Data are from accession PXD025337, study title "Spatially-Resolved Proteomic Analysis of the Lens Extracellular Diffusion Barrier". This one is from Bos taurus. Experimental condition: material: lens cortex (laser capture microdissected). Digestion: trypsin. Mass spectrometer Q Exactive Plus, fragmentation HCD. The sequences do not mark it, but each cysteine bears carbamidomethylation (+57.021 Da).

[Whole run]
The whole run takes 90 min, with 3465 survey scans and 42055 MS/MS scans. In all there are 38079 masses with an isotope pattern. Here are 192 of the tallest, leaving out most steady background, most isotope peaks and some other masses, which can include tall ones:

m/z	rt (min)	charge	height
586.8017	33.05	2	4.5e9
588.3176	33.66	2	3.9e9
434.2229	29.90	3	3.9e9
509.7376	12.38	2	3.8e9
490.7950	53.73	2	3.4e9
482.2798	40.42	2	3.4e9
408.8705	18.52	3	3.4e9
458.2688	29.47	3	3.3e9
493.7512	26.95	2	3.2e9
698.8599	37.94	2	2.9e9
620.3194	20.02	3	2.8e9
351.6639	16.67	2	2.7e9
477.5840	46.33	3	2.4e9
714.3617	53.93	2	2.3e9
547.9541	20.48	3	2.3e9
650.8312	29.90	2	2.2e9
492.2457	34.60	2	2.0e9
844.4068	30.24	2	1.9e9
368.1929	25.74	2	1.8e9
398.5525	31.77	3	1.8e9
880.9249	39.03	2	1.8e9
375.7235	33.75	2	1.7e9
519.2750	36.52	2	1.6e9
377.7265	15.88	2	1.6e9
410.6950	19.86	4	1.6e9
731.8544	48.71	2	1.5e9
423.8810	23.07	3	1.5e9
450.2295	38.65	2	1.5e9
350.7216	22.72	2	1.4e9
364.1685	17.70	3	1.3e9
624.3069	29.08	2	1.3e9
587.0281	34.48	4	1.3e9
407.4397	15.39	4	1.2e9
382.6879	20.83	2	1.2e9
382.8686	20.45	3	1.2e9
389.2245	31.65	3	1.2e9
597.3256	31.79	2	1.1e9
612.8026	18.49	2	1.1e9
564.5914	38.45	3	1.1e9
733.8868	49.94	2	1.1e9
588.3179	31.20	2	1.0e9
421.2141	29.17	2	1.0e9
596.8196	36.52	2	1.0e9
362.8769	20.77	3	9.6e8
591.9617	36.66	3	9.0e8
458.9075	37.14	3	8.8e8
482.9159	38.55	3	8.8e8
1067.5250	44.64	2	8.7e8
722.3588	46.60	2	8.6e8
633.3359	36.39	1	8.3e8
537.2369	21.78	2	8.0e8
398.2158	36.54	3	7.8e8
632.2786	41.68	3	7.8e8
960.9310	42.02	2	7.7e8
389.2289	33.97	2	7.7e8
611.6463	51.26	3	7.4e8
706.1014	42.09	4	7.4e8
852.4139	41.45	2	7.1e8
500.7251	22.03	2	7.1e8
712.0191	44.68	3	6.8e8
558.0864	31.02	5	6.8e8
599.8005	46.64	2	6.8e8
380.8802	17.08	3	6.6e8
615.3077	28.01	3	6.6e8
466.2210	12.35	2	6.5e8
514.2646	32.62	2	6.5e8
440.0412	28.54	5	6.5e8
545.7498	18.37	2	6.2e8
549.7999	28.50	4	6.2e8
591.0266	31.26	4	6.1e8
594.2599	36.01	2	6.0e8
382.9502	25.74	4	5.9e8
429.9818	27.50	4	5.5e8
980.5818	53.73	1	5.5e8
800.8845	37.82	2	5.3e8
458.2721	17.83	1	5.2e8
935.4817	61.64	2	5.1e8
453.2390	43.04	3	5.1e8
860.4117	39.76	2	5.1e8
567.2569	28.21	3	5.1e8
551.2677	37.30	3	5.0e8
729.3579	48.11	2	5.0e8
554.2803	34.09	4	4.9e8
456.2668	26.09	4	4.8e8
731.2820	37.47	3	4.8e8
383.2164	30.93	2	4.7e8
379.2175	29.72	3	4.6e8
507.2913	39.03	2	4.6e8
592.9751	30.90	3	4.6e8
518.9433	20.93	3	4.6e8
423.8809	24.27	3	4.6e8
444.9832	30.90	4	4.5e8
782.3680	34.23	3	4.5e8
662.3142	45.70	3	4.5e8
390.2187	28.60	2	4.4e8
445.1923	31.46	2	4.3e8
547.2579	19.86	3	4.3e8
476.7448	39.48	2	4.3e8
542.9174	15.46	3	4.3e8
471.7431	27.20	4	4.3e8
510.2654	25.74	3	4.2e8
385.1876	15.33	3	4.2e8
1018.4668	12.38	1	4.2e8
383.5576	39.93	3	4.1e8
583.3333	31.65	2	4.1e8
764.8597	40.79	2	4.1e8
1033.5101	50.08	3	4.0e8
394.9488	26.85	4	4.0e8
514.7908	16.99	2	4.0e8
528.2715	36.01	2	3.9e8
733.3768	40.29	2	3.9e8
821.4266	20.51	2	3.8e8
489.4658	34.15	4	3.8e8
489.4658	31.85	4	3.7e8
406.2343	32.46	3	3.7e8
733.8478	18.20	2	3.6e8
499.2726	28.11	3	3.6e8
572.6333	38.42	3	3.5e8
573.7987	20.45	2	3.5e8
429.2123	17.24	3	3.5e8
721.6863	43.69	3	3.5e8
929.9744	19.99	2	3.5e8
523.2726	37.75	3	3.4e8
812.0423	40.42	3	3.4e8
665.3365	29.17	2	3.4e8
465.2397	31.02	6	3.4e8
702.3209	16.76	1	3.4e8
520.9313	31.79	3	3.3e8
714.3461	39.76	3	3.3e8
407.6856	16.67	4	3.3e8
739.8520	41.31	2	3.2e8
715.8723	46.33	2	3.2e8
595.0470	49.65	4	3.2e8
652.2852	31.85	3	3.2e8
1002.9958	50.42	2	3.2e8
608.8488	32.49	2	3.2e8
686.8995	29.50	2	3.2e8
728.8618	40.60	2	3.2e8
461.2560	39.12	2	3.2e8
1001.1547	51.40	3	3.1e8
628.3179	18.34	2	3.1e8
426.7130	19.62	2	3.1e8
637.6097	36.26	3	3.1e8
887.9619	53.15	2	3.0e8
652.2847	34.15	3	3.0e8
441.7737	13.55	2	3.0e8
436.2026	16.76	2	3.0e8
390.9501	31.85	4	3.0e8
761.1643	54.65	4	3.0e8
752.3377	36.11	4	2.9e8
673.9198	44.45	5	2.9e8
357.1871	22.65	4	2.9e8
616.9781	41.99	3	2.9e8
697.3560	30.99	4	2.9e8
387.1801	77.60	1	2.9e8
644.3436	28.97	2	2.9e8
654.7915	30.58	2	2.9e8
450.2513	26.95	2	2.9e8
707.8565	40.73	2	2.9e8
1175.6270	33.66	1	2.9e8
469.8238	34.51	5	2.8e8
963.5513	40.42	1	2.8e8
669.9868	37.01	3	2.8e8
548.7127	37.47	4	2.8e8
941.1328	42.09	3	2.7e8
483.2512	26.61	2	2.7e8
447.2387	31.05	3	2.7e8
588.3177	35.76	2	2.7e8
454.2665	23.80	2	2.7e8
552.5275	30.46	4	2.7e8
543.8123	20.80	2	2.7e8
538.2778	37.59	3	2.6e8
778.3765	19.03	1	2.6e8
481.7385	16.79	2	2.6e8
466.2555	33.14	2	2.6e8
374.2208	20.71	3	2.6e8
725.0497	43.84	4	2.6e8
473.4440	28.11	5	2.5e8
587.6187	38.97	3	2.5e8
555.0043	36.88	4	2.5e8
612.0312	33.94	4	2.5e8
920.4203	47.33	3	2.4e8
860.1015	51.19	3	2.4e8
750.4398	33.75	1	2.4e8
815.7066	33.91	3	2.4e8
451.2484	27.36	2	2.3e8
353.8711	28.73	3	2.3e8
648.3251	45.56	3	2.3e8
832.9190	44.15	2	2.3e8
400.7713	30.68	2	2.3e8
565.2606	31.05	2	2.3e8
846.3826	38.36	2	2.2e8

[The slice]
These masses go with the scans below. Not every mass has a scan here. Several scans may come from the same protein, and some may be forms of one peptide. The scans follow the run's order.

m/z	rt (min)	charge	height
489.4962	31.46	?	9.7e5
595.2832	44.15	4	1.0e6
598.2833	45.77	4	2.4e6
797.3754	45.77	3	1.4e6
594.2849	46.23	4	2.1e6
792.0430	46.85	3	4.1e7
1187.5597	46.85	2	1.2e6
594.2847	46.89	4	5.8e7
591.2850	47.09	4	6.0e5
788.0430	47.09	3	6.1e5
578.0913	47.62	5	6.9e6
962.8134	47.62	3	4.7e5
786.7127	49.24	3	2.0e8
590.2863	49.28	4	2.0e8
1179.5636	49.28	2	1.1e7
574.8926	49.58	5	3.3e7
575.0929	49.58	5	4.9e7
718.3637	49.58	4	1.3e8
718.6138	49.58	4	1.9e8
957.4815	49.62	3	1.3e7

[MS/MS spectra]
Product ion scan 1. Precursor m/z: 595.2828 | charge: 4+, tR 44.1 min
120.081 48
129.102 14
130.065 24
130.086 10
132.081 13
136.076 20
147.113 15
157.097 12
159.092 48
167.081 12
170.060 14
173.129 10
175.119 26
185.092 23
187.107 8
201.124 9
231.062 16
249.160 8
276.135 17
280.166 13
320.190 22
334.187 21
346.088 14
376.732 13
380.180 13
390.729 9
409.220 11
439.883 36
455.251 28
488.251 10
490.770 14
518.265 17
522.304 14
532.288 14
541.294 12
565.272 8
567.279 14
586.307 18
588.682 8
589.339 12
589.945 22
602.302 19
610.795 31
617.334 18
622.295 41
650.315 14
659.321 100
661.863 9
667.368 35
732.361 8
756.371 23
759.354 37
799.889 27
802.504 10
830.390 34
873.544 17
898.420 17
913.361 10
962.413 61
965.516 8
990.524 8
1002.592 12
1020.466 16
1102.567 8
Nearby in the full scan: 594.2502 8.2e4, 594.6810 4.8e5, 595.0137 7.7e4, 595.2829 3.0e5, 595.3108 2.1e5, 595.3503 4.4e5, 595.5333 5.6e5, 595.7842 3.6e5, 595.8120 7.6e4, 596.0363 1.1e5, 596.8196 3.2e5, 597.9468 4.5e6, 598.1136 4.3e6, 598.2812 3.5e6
Matched peaks:
mz,ion
659.321,y11++
962.413,b8
159.092,imm(W)
120.081,imm(F)
622.295,y5
759.354,y6
439.883,y11+++
830.390,y7
610.795,y10++
175.119,y1
185.092,internal PS
617.334,b5
518.265,b4
276.135,b2
898.420,b16-H2O++
1020.466,y8
231.062,internal DD
346.088,internal DDD
650.315,y11-H2O++
567.279,y9++
380.180,y6++
589.339,a5
167.081,internal PS-H2O
157.097,internal PS-CO
173.129,internal SL-CO
488.251,internal PSLW[Trp->Kynurenin]
201.124,internal SL
732.361,b6
565.272,y4
Assignment: KM[Oxidation]EIVDDDVPSLW[Trp->Kynurenin]AHGFQDR - 0.90
Source protein: Beta-crystallin B3 (CRYBB3, P19141)

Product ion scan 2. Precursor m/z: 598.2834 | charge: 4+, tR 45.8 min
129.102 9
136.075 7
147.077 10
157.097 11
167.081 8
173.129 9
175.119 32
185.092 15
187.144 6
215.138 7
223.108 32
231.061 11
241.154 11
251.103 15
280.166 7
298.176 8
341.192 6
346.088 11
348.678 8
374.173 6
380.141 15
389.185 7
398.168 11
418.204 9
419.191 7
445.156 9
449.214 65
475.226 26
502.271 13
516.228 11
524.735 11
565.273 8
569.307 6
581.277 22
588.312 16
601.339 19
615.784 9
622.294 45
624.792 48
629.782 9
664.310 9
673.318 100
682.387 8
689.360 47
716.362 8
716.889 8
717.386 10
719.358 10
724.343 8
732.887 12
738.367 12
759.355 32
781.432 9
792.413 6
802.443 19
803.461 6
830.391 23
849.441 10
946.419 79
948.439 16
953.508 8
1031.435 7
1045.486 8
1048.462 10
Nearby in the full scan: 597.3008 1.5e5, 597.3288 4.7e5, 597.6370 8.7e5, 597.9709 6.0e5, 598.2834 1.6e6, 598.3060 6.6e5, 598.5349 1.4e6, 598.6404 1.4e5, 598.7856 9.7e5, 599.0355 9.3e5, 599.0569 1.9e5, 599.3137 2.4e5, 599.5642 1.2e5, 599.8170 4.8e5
Relative to scan 1, this peptide measures about 12.00 Da heavier. Recurring here: scan 1's y1, y4, y5, y6 and y7.
Matched peaks:
mz,ion
673.318,y11++
946.419,b8
449.214,y11+++
624.792,y10++
622.294,y5
175.119,y1
759.355,y6
830.391,y7
581.277,y9++
601.339,b5
185.092,internal PS
502.271,b4
231.061,internal DD
157.097,internal PS-CO
524.735,y8++
346.088,internal DDD
1048.462,y8
664.310,y11-H2O++
418.204,y3
445.156,internal VDDD
615.784,y10-H2O++
1045.486,b9
716.362,b6
167.081,internal PS-H2O
724.343,internal PSLW[Dioxidation]AH
298.176,internal PSL
565.273,y4
280.166,internal PSL-H2O
1031.435,y8-NH3
419.191,internal SLW[Dioxidation]
389.185,b3
374.173,internal MEI
Assignment: KMEIVDDDVPSLW[Dioxidation]AHGFQDR - 0.90
Source protein: Beta-crystallin B3 (CRYBB3, P19141)

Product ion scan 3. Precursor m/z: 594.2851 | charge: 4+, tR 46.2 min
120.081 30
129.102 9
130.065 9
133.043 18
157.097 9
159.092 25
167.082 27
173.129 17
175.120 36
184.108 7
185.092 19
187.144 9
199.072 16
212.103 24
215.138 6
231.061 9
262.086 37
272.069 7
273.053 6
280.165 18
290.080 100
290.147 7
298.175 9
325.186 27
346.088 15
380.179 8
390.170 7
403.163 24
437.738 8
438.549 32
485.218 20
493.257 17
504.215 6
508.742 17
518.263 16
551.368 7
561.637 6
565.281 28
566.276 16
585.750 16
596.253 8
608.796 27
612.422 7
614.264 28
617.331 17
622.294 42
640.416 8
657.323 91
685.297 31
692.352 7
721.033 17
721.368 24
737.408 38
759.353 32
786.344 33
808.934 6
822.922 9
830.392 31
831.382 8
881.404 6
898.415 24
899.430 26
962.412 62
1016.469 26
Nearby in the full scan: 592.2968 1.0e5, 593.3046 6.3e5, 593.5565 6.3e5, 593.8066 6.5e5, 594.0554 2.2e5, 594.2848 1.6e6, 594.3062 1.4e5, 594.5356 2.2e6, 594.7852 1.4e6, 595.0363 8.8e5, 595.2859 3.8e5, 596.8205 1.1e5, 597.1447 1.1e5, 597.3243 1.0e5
Compared with scan 1, the neutral mass is about 3.99 Da lighter. Shared peaks include that scan's b5, b8, y1, y4, y5, y6, y6++ and y7. Moved by the same mass, divided by the ion's charge: scan 1's y8 to 1016.469, y10++ to 608.796, y11++ to 657.323, y11+++ to 438.549.
Matched peaks:
mz,ion
657.323,y11++
962.412,b8
622.294,y5
175.120,y1
438.549,y11+++
759.353,y6
830.392,y7
120.081,imm(F)
565.281,y4
608.796,y10++
1016.469,y8
159.092,imm(W)
898.415,b8-CH4SO
280.165,internal PSL-H2O
508.742,y8++
617.331,b5
518.263,b4
346.088,internal DDD
298.175,internal PSL
380.179,y6++
692.352,internal PSLWAH
390.170,internal M[Oxidation]EI
290.147,y2
Assignment: KM[Oxidation]EIVDDDVPSLWAHGFQDR - 0.99
Source protein: Beta-crystallin B3 (CRYBB3, P19141)

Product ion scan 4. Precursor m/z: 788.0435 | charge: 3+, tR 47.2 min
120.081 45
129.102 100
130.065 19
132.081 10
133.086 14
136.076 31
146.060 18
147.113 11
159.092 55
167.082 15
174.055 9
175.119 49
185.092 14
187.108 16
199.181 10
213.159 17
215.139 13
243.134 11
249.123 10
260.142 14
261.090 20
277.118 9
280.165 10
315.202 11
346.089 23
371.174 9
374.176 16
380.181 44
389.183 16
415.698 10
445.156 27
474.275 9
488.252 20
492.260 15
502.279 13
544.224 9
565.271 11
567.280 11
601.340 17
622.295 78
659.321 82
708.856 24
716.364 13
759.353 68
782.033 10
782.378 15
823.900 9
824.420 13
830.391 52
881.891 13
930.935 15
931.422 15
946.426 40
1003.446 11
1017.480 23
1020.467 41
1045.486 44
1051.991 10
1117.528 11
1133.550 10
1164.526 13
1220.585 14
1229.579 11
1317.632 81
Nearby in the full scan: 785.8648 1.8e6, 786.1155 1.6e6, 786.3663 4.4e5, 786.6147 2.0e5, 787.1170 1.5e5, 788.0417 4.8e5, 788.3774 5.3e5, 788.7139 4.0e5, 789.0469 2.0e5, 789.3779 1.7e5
Against scan 1, the neutral mass is about 15.99 Da lighter. Shared peaks include that scan's y4, y5, y6, y6++, y7, y8, y9++ and y11++. Shifted by that mass: scan 1's b2 to 260.142, b5 to 601.340, b6 to 716.364, b8 to 946.426.
Matched peaks:
mz,ion
659.321,y11++
1317.632,y11
622.295,y5
759.353,y6
159.092,imm(W)
830.391,y7
175.119,y1
120.081,imm(F)
380.181,y6++
1045.486,b9
1020.467,y8
946.426,b8
445.156,internal VDDD
708.856,y12++
346.089,internal DDD
488.252,internal PSLW[Trp->Kynurenin]
261.090,internal ME
213.159,internal IV
601.340,b5
389.183,b3
374.176,internal MEI
782.378,parent-NH3+++
167.082,internal PS-H2O
930.935,y16++
260.142,b2
1220.585,y10
185.092,internal PS
215.139,internal EI-CO
716.364,b6
567.280,y9++
243.134,internal EI
565.271,y4
1003.446,y8-NH3
1229.579,b11
1117.528,y19++
1133.550,y9
782.033,parent-H2O+++
1051.991,y18++
415.698,y7++
371.174,b3-H2O
Assignment: KMEIVDDDVPSLW[Trp->Kynurenin]AHGFQDR - 0.90
Source protein: Beta-crystallin B3 (CRYBB3, P19141)

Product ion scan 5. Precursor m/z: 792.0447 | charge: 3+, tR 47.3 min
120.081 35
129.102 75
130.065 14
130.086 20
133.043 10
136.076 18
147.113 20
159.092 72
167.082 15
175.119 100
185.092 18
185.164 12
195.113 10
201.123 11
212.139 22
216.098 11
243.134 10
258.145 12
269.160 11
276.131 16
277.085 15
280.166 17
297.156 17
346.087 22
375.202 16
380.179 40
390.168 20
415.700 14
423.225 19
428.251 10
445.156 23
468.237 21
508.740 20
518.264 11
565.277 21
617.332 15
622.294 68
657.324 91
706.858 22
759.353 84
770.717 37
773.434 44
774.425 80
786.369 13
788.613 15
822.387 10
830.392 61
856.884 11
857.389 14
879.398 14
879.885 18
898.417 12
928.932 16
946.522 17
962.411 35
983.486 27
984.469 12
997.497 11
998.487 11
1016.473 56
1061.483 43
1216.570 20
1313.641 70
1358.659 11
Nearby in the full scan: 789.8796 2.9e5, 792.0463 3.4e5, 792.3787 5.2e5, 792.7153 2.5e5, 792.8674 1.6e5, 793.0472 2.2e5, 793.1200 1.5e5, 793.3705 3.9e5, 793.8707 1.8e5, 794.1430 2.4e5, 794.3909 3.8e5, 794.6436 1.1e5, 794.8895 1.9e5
The same neutral mass as scan 3, at another charge. The peaks in common include that scan's y4, y5, y6, y6++, y7, y8, y8++ and y11++.
Matched peaks:
mz,ion
175.119,y1
657.324,y11++
759.353,y6
159.092,imm(W)
1313.641,y11
622.294,y5
830.392,y7
1016.473,y8
1061.483,b9
380.179,y6++
962.411,b8
120.081,imm(F)
445.156,internal VDDD
212.139,b2-CH4SO
346.087,internal DDD
706.858,y12++
565.277,y4
508.740,y8++
390.168,internal M[Oxidation]EI
185.092,internal PS
928.932,y16++
167.082,internal PS-H2O
277.085,internal M[Oxidation]E
617.332,b5
879.398,y15++
415.700,y7++
786.369,parent-NH3+++
898.417,b8-CH4SO
201.123,internal SL
1358.659,b12
518.264,b4
243.134,internal EI
Assignment: KM[Oxidation]EIVDDDVPSLWAHGFQDR - 0.99
Source protein: Beta-crystallin B3 (CRYBB3, P19141)

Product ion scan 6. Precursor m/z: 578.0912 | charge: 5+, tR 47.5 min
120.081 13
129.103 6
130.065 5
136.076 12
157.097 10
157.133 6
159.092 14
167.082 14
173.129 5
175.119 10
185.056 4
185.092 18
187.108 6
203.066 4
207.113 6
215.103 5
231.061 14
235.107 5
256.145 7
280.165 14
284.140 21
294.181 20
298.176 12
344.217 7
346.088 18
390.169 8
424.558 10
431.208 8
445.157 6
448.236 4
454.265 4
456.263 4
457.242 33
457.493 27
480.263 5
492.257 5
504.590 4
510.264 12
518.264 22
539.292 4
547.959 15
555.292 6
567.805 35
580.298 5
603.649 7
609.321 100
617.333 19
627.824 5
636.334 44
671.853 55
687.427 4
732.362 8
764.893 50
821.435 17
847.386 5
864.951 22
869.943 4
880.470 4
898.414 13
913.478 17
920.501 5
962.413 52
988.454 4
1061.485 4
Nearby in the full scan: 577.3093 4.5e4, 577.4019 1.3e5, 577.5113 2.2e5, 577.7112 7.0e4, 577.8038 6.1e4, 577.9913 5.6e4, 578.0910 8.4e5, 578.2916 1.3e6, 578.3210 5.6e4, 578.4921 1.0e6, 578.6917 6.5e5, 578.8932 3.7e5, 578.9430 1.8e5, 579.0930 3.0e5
Compared with scan 5, the neutral mass is about 512.31 Da heavier. The peaks in common include scan 5's b4, b5, b8, b9 and y1. Shifted by that mass, divided by the ion's charge: scan 5's y6++ to 636.334 (y11++ here), y7++ to 671.853 (y12++ here), y8++ to 764.893 (y13++ here), y11++ to 913.478 (y16++ here).
Matched peaks:
mz,ion
609.321,y16+++
671.853,y12++
962.413,b8
764.893,y13++
636.334,y11++
567.805,y10++
457.242,y8-NH3++
864.951,y15++
518.264,b4
617.333,b5
185.092,internal PS
346.088,internal DDD
913.478,y16++
821.435,y14++
547.959,y14+++
167.082,internal PS-H2O
159.092,imm(W)
231.061,internal DD
280.165,internal PSL-H2O
898.414,b8-CH4SO
120.081,imm(F)
510.264,y13+++
298.176,internal PSL
424.558,y11+++
175.119,y1
157.097,internal PS-CO
390.169,internal M[Oxidation]EI
732.362,b6
344.217,y6++
445.157,internal VDDD
555.292,internal PSLWA
187.108,internal SV
847.386,b7
627.824,y11-NH3++
215.103,internal VD
687.427,y6
539.292,y9++
203.066,internal DD-CO
454.265,b4-CH4SO
448.236,y12+++
1061.485,b9
Assignment: KM[Oxidation]EIVDDDVPSLWAHGFQDRVASVR - 0.99
Source protein: Beta-crystallin B3 (CRYBB3, P19141)

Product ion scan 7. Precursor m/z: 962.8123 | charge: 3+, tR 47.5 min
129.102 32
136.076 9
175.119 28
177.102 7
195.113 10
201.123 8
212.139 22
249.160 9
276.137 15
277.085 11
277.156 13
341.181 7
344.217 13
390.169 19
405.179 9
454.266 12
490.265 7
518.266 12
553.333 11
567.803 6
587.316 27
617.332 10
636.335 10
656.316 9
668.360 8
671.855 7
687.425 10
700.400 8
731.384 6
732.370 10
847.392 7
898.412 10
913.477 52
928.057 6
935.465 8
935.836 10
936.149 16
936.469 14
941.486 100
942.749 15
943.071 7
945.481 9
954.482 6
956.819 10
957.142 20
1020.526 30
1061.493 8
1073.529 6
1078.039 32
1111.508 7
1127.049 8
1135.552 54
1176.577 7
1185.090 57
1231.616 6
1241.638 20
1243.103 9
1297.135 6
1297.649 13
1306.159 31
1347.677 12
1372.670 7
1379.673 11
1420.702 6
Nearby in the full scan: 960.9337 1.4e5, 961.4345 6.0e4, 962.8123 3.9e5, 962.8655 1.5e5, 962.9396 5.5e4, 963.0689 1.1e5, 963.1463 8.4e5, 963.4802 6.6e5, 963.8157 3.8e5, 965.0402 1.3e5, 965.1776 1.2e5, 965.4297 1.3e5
The same neutral mass as scan 6, at another charge and at about the same time. The peaks in common include scan 6's b9, y1, y6, y6++, y10++, y11++, y12++ and y16++.
Matched peaks:
mz,ion
941.486,parent-CH4SO+++
1185.090,y21++
1135.552,y20++
913.477,y16++
1078.039,y19++
1306.159,y23++
1020.526,y18++
175.119,y1
212.139,b2-CH4SO
957.142,parent-NH3+++
1241.638,y22++
390.169,internal M[Oxidation]EI
276.137,b2
1297.649,y23-NH3++
344.217,y6++
518.266,b4
454.266,b4-CH4SO
1347.677,y24-CH4SO++
1379.673,y24++
553.333,b5-CH4SO
277.085,internal M[Oxidation]E
898.412,b8-CH4SO
636.335,y11++
687.425,y6
617.332,b5
956.819,parent-H2O+++
732.370,b6
405.179,b3
201.123,internal SL
1061.493,b9
668.360,b6-CH4SO
1127.049,y20-NH3++
341.181,b3-CH4SO
847.392,b7
671.855,y12++
1176.577,y21-NH3++
567.803,y10++
1297.135,y23-H2O++
Assignment: KM[Oxidation]EIVDDDVPSLWAHGFQDRVASVR - 0.99
Source protein: Beta-crystallin B3 (CRYBB3, P19141)

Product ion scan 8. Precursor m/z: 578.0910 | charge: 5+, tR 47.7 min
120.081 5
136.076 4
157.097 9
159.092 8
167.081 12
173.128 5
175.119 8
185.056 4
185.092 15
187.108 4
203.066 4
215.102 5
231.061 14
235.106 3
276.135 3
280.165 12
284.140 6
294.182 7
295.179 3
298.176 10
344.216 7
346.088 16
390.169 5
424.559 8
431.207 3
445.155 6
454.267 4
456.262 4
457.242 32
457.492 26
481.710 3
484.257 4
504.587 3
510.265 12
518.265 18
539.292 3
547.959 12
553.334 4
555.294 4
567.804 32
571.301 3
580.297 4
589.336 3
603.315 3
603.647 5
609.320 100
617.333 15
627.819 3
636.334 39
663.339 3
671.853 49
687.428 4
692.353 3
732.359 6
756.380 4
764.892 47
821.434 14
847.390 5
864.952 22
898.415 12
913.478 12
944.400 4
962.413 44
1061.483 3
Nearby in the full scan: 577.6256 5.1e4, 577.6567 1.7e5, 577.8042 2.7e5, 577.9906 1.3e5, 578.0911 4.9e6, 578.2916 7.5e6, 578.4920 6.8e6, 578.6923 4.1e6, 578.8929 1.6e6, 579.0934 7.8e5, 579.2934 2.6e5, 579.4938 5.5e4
Same precursor as scan 6 and at about the same time. Recurring here: that scan's y12++, y13++, y13+++, y14++, y14+++, y15++, y16++ and y16+++.
Matched peaks:
mz,ion
609.320,y16+++
671.853,y12++
764.892,y13++
962.413,b8
636.334,y11++
567.804,y10++
457.242,y8-NH3++
864.952,y15++
518.265,b4
346.088,internal DDD
617.333,b5
185.092,internal PS
821.434,y14++
231.061,internal DD
898.415,b8-CH4SO
280.165,internal PSL-H2O
510.265,y13+++
547.959,y14+++
167.081,internal PS-H2O
913.478,y16++
298.176,internal PSL
157.097,internal PS-CO
175.119,y1
424.559,y11+++
159.092,imm(W)
344.216,y6++
445.155,internal VDDD
732.359,b6
120.081,imm(F)
215.102,internal VD
847.390,b7
390.169,internal M[Oxidation]EI
553.334,b5-CH4SO
203.066,internal DD-CO
454.267,b4-CH4SO
187.108,internal SV
555.294,internal PSLWA
944.400,b8-H2O
484.257,internal PSLW
756.380,y13-NH3++
687.428,y6
692.353,internal PSLWAH
539.292,y9++
1061.483,b9
627.819,y11-NH3++
481.710,b8++
589.336,a5
276.135,b2
663.339,y12-NH3++
Assignment: KM[Oxidation]EIVDDDVPSLWAHGFQDRVASVR - 0.99
Source protein: Beta-crystallin B3 (CRYBB3, P19141)

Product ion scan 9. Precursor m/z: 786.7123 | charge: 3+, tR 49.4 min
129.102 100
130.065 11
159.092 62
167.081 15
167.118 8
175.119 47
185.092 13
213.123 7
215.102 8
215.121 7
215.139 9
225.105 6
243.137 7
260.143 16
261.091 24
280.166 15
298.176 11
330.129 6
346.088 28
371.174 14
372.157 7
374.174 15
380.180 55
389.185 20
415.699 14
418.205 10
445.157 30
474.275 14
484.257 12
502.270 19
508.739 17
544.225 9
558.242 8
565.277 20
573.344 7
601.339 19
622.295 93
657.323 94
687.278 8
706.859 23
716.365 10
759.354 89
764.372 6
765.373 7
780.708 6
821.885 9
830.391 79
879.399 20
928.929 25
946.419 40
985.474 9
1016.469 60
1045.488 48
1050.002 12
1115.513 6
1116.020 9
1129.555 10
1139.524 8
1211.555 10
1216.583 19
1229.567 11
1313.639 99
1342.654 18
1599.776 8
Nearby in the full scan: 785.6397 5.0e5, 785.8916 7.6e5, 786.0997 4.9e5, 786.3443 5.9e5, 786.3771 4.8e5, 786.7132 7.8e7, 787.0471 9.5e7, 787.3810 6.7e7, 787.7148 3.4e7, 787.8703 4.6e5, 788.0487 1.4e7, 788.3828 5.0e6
Relative to scan 4, this peptide measures about 3.99 Da lighter. Shared peaks include scan 4's b11, y1, y4, y5, y6, y6++, y7 and y7++. Moved by the same mass, divided by the ion's charge: that scan's y8 to 1016.469, y9 to 1129.555, y10 to 1216.583, y11 to 1313.639, y11++ to 657.323.
Matched peaks:
mz,ion
1313.639,y11
657.323,y11++
622.295,y5
759.354,y6
830.391,y7
159.092,imm(W)
1016.469,y8
380.180,y6++
1045.488,b9
175.119,y1
946.419,b8
445.157,internal VDDD
346.088,internal DDD
928.929,y16++
261.091,internal ME
706.859,y12++
389.185,b3
879.399,y15++
565.277,y4
1216.583,y10
502.270,b4
601.339,b5
1342.654,b12
508.739,y8++
260.143,b2
280.166,internal PSL-H2O
167.081,internal PS-H2O
374.174,internal MEI
371.174,b3-H2O
474.275,a4
415.699,y7++
185.092,internal PS
1050.002,y18++
484.257,b4-H2O
298.176,internal PSL
1229.567,b11
418.205,y3
1129.555,y9
716.365,b6
1211.555,b11-H2O
821.885,y14++
1116.020,y19++ iso1
985.474,y17++
1599.776,b14
215.102,internal VD
372.157,b3-NH3
573.344,a5
780.708,parent-H2O+++
330.129,internal VDD
764.372,y13++
1115.513,y19++
Assignment: KMEIVDDDVPSLWAHGFQDR - 0.99
Source protein: Beta-crystallin B3 (CRYBB3, P19141)

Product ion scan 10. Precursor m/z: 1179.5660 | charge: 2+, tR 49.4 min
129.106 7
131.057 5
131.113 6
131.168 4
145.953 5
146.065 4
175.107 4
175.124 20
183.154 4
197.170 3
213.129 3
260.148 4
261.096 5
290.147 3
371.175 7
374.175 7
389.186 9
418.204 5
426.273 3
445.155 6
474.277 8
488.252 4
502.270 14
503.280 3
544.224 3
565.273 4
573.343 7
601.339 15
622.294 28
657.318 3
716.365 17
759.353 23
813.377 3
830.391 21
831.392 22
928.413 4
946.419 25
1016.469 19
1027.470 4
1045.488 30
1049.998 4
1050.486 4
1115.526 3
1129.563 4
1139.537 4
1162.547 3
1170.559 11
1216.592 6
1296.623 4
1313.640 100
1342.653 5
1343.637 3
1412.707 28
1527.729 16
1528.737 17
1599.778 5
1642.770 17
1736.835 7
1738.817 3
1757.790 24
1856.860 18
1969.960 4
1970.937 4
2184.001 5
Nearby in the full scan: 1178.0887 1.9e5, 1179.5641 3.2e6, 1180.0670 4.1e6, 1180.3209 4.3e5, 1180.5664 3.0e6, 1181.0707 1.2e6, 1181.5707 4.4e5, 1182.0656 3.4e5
Same neutral mass as scan 9, in a different charge state and at about the same time. Recurring here: scan 9's y7, y8, y9, y10, y11, y11++, y18++ and y19++.
Matched peaks:
mz,ion
1313.640,y11
1045.488,b9
1412.707,y12
622.294,y5
946.419,b8
1757.790,y15
759.353,y6
831.392,b7
830.391,y7
1016.469,y8
1856.860,y16
716.365,b6
1642.770,y14
1528.737,b13
1527.729,y13
601.339,b5
502.270,b4
1170.559,parent-H2O++
389.186,b3
474.277,a4
371.175,b3-H2O
374.175,internal MEI
573.343,a5
1736.835,b15
445.155,internal VDDD
1216.592,y10
1342.653,b12
418.204,y3
1599.778,b14
2184.001,b19
1296.623,y11-NH3
1129.563,y9
565.273,y4
928.413,b8-H2O
1049.998,y18++
1027.470,b9-H2O
1115.526,y19++
657.318,y11++
290.147,y2
813.377,b7-H2O
Assignment: KMEIVDDDVPSLWAHGFQDR - 0.99
Source protein: Beta-crystallin B3 (CRYBB3, P19141)

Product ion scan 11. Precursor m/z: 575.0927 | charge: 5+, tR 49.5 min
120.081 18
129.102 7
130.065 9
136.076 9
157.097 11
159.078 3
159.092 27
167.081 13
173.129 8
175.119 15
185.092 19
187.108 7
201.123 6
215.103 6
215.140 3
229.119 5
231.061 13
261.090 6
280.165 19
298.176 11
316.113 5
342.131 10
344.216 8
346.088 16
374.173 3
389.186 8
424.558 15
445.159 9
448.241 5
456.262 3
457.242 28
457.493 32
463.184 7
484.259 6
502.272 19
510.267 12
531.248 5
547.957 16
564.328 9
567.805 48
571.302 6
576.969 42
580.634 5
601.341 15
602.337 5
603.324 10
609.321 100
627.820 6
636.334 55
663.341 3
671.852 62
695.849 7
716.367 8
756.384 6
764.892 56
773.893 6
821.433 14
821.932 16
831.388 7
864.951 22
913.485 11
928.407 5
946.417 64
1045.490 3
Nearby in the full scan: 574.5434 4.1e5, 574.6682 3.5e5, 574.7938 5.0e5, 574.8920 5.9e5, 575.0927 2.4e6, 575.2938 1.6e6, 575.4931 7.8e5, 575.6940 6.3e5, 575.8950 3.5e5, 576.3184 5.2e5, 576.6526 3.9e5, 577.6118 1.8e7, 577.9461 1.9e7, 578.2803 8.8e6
Matched peaks:
mz,ion
609.321,y16+++
946.417,b8
671.852,y12++
764.892,y13++
636.334,y11++
567.805,y10++
576.969,y15+++
457.242,y8-NH3++
159.092,imm(W)
864.951,y15++
502.272,b4
280.165,internal PSL-H2O
185.092,internal PS
120.081,imm(F)
547.957,y14+++
346.088,internal DDD
821.932,y14++ iso1
424.558,y11+++
601.341,b5
175.119,y1
821.433,y14++
231.061,internal DD
167.081,internal PS-H2O
510.267,y13+++
157.097,internal PS-CO
913.485,y16++
298.176,internal PSL
445.159,internal VDDD
173.129,internal SL-CO
389.186,b3
344.216,y6++
716.367,b6
187.108,internal SV
831.388,b7
627.820,y11-NH3++
756.384,y13-NH3++
484.259,b4-H2O
261.090,internal ME
215.103,internal VD
201.123,internal SL
448.241,y12+++
928.407,b8-H2O
159.078,internal AS
374.173,internal MEI
663.341,y12-NH3++
1045.490,b9
Assignment: KMEIVDDDVPSLWAHGFQDRVASVR as its M+1 isotope - 0.99
Source protein: Beta-crystallin B3 (CRYBB3, P19141)

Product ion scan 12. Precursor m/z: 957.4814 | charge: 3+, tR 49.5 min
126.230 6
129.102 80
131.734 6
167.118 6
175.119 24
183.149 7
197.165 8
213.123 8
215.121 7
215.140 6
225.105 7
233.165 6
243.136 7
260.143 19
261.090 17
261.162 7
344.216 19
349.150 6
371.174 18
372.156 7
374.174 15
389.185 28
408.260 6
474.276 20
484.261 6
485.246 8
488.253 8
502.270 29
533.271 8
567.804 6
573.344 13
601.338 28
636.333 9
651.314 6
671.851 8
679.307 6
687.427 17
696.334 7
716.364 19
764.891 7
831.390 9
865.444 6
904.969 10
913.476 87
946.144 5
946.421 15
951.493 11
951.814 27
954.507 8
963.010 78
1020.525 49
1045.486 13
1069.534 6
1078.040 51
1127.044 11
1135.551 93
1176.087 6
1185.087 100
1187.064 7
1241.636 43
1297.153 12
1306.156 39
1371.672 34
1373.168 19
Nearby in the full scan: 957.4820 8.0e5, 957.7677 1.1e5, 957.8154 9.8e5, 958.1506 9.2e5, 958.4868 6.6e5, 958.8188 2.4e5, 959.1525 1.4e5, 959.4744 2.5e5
Relative to scan 7, this peptide measures about 15.99 Da lighter. Shared peaks include that scan's y12++, y16++, y18++, y19++, y20++, y21++, y22++ and y23++. Moved by the same mass: scan 7's b2 to 260.143, b3 to 389.185, b4 to 502.270, b5 to 601.338, b6 to 716.364.
Matched peaks:
mz,ion
1185.087,y21++
1135.551,y20++
913.476,y16++
963.010,y17++
1078.040,y19++
1020.525,y18++
1241.636,y22++
1306.156,y23++
1371.672,y24++
502.270,b4
389.185,b3
601.338,b5
175.119,y1
474.276,a4
260.143,b2
716.364,b6
344.216,y6++
371.174,b3-H2O
261.090,internal ME
687.427,y6
374.174,internal MEI
946.421,b8
573.344,a5
1045.486,b9
1297.153,y23-H2O++
1127.044,y20-NH3++
904.969,y16-NH3++
831.390,b7
636.333,y11++
671.851,y12++
485.246,b4-NH3
764.891,y13++
243.136,internal EI
372.156,b3-NH3
567.804,y10++
1176.087,y21-H2O++
1069.534,y19-NH3++
484.261,b4-H2O
215.140,internal EI-CO
Assignment: KMEIVDDDVPSLWAHGFQDRVASVR - 0.99
Source protein: Beta-crystallin B3 (CRYBB3, P19141)

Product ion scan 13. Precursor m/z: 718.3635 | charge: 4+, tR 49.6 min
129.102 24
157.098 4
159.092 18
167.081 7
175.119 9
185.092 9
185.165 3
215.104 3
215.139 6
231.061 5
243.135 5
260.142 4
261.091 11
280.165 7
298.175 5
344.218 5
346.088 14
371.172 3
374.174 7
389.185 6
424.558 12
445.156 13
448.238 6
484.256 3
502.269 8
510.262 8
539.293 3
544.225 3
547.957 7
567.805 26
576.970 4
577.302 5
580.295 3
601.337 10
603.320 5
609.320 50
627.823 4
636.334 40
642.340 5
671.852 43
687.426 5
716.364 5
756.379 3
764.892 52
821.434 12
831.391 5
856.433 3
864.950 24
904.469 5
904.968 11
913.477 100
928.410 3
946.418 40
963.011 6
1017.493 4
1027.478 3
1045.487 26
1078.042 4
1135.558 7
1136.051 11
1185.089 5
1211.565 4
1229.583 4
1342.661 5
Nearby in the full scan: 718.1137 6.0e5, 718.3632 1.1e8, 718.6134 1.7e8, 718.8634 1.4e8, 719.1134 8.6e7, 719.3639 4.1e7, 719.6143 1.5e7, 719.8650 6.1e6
The same neutral mass as scan 12, at another charge and at about the same time. The peaks in common include that scan's y11++, y12++, y13++, y16++, y17++, y19++, y20++ and y21++.
Matched peaks:
mz,ion
913.477,y16++
764.892,y13++
609.320,y16+++
671.852,y12++
946.418,b8
636.334,y11++
1045.487,b9
567.805,y10++
864.950,y15++
159.092,imm(W)
346.088,internal DDD
445.156,internal VDDD
424.558,y11+++
821.434,y14++
904.968,y16-NH3++
261.091,internal ME
1136.051,y20++ iso1
601.337,b5
175.119,y1
185.092,internal PS
510.262,y13+++
502.269,b4
547.957,y14+++
280.165,internal PSL-H2O
167.081,internal PS-H2O
374.174,internal MEI
1135.558,y20++
215.139,internal EI-CO
963.011,y17++
389.185,b3
448.238,y12+++
344.218,y6++
1185.089,y21++
687.426,y6
298.175,internal PSL
1342.661,b12
243.135,internal EI
716.364,b6
904.469,y16-H2O++
231.061,internal DD
577.302,y15+++ iso1
831.391,b7
642.340,y17+++
1211.565,b11-H2O
157.098,internal PS-CO
260.142,b2
1229.583,b11
1078.042,y19++
576.970,y15+++
627.823,y11-NH3++
1017.493,a9
756.379,y13-NH3++
539.293,y9++
1027.478,b9-H2O
484.256,b4-H2O
928.410,b8-H2O
215.104,internal VD
371.172,b3-H2O
856.433,y15-NH3++
Assignment: KMEIVDDDVPSLWAHGFQDRVASVR - 0.99
Source protein: Beta-crystallin B3 (CRYBB3, P19141)

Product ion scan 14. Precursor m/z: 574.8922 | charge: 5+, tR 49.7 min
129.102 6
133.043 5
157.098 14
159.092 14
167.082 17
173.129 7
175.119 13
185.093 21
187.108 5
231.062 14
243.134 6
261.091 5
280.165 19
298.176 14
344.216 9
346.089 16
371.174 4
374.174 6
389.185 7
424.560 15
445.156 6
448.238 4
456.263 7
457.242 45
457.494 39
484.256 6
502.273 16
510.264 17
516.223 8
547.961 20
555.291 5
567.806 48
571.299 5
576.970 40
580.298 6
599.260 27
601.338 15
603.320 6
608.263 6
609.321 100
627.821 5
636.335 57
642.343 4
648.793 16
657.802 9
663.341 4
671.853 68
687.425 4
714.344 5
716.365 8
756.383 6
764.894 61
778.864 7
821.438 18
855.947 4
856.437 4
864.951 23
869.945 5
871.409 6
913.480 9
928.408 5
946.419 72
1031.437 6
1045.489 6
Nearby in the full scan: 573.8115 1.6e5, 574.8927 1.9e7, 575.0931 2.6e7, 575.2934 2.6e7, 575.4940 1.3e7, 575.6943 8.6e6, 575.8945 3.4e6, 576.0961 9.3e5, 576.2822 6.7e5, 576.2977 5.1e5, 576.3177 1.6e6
The same neutral mass as scan 13, in a different charge state and at about the same time. The peaks in common include scan 13's y13+++, y14++, y14+++, y15++, y15+++, y16++, y16+++ and y17+++.
Matched peaks:
mz,ion
609.321,y16+++
946.419,b8
671.853,y12++
764.894,y13++
636.335,y11++
567.806,y10++
457.242,y8-NH3++
576.970,y15+++
864.951,y15++
185.093,internal PS
547.961,y14+++
280.165,internal PSL-H2O
821.438,y14++
510.264,y13+++
167.082,internal PS-H2O
346.089,internal DDD
502.273,b4
601.338,b5
424.560,y11+++
298.176,internal PSL
231.062,internal DD
159.092,imm(W)
157.098,internal PS-CO
175.119,y1
913.480,y16++
344.216,y6++
716.365,b6
389.185,b3
374.174,internal MEI
445.156,internal VDDD
484.256,b4-H2O
243.134,internal EI
1045.489,b9
756.383,y13-NH3++
187.108,internal SV
555.291,internal PSLWA
627.821,y11-NH3++
928.408,b8-H2O
261.091,internal ME
687.425,y6
448.238,y12+++
371.174,b3-H2O
855.947,y15-H2O++
663.341,y12-NH3++
856.437,y15-NH3++
642.343,y17+++
Assignment: KMEIVDDDVPSLWAHGFQDRVASVR - 0.99
Source protein: Beta-crystallin B3 (CRYBB3, P19141)

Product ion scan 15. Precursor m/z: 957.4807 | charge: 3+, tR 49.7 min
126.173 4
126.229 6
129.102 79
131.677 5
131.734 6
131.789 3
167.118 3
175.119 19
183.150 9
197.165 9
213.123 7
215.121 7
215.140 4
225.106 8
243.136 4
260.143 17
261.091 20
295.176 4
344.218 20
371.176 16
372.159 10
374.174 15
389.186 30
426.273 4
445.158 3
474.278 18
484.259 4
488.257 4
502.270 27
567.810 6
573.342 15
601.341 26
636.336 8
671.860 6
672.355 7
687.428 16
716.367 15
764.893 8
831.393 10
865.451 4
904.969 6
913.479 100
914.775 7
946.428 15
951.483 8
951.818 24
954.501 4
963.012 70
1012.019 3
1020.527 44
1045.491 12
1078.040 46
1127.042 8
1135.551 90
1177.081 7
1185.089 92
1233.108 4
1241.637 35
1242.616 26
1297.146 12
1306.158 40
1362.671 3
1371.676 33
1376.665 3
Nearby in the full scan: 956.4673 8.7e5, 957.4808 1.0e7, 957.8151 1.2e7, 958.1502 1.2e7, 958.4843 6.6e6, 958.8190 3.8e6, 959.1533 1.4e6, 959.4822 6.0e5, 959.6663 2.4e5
The same precursor as scan 12 and at about the same time. The peaks in common include scan 12's y17++, y18++, y19++, y20++, y21++, y22++, y23++ and y24++.
Matched peaks:
mz,ion
913.479,y16++
1185.089,y21++
1135.551,y20++
963.012,y17++
1078.040,y19++
1020.527,y18++
1306.158,y23++
1241.637,y22++
1371.676,y24++
389.186,b3
502.270,b4
601.341,b5
951.818,parent-H2O+++ iso1
261.091,internal ME
344.218,y6++
175.119,y1
474.278,a4
260.143,b2
687.428,y6
371.176,b3-H2O
374.174,internal MEI
946.428,b8
716.367,b6
573.342,a5
1045.491,b9
1297.146,y23-H2O++
372.159,b3-NH3
831.393,b7
764.893,y13++
636.336,y11++
951.483,parent-H2O+++
1127.042,y20-NH3++
567.810,y10++
904.969,y16-NH3++
671.860,y12++
954.501,y17-NH3++
243.136,internal EI
484.259,b4-H2O
215.140,internal EI-CO
1233.108,y22-NH3++
1362.671,y24-H2O++
1012.019,y18-NH3++
445.158,internal VDDD
Assignment: KMEIVDDDVPSLWAHGFQDRVASVR - 0.99
Source protein: Beta-crystallin B3 (CRYBB3, P19141)

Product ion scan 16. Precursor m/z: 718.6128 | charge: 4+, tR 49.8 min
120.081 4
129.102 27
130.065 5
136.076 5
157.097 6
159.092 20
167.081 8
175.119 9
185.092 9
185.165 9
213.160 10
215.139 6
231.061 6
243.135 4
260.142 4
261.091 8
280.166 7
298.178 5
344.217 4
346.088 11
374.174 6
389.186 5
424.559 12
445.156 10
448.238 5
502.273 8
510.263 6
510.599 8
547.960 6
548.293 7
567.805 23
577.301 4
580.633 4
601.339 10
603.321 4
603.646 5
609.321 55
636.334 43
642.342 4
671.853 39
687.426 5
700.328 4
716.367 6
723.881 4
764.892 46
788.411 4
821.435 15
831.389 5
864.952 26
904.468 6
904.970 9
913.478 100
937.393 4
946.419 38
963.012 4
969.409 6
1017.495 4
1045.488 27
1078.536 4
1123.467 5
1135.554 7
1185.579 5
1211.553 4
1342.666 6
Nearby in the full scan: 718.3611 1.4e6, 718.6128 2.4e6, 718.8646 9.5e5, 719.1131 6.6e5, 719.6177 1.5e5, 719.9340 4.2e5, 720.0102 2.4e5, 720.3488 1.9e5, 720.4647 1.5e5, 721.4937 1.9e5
Matched peaks:
mz,ion
913.478,y16++
609.321,y16+++
764.892,y13++
636.334,y11++
671.853,y12++
946.419,b8
1045.488,b9
864.952,y15++
567.805,y10++
159.092,imm(W)
821.435,y14++
424.559,y11+++
346.088,internal DDD
213.160,internal IV
601.339,b5
445.156,internal VDDD
175.119,y1
185.092,internal PS
904.970,y16-NH3++
185.165,internal IV-CO
502.273,b4
261.091,internal ME
510.599,y13+++ iso1
167.081,internal PS-H2O
548.293,y14+++ iso1
280.166,internal PSL-H2O
1135.554,y20++
547.960,y14+++
374.174,internal MEI
904.468,y16-H2O++
157.097,internal PS-CO
716.367,b6
510.263,y13+++
215.139,internal EI-CO
1342.666,b12
231.061,internal DD
448.238,y12+++
687.426,y6
298.178,internal PSL
831.389,b7
389.186,b3
260.142,b2
642.342,y17+++
344.217,y6++
1211.553,b11-H2O
243.135,internal EI
120.081,imm(F)
1017.495,a9
963.012,y17++
Assignment: KMEIVDDDVPSLWAHGFQDRVASVR as its M+1 isotope - 0.99
Source protein: Beta-crystallin B3 (CRYBB3, P19141)

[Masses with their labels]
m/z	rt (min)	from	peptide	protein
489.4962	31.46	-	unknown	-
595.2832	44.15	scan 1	KM[Oxidation]EIVDDDVPSLW[Trp->Kynurenin]AHGFQDR	CRYBB3
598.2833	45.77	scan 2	KMEIVDDDVPSLW[Dioxidation]AHGFQDR	CRYBB3
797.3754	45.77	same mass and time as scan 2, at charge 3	KMEIVDDDVPSLW[Dioxidation]AHGFQDR	CRYBB3
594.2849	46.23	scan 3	KM[Oxidation]EIVDDDVPSLWAHGFQDR	CRYBB3
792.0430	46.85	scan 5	KM[Oxidation]EIVDDDVPSLWAHGFQDR	CRYBB3
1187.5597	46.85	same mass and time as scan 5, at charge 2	KM[Oxidation]EIVDDDVPSLWAHGFQDR	CRYBB3
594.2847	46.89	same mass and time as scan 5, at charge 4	KM[Oxidation]EIVDDDVPSLWAHGFQDR	CRYBB3
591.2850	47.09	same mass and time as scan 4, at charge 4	KMEIVDDDVPSLW[Trp->Kynurenin]AHGFQDR	CRYBB3
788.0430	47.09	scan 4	KMEIVDDDVPSLW[Trp->Kynurenin]AHGFQDR	CRYBB3
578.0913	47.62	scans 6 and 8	KM[Oxidation]EIVDDDVPSLWAHGFQDRVASVR	CRYBB3
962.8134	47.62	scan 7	KM[Oxidation]EIVDDDVPSLWAHGFQDRVASVR	CRYBB3
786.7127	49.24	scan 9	KMEIVDDDVPSLWAHGFQDR	CRYBB3
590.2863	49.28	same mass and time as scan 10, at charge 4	KMEIVDDDVPSLWAHGFQDR	CRYBB3
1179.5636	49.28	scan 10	KMEIVDDDVPSLWAHGFQDR	CRYBB3
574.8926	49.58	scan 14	KMEIVDDDVPSLWAHGFQDRVASVR	CRYBB3
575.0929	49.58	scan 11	KMEIVDDDVPSLWAHGFQDRVASVR as its M+1 isotope	CRYBB3
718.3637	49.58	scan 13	KMEIVDDDVPSLWAHGFQDRVASVR	CRYBB3
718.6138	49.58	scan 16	KMEIVDDDVPSLWAHGFQDRVASVR as its M+1 isotope	CRYBB3
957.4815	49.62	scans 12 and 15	KMEIVDDDVPSLWAHGFQDRVASVR	CRYBB3

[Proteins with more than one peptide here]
- Scans 1, 2, 3, 4, 5, 6, 7, 8, 9, 10, 11, 12, 13, 14, 15 and 16: 2 peptides of Beta-crystallin B3 (CRYBB3, P19141). These scans cover residues 128-152 of its 211 residues.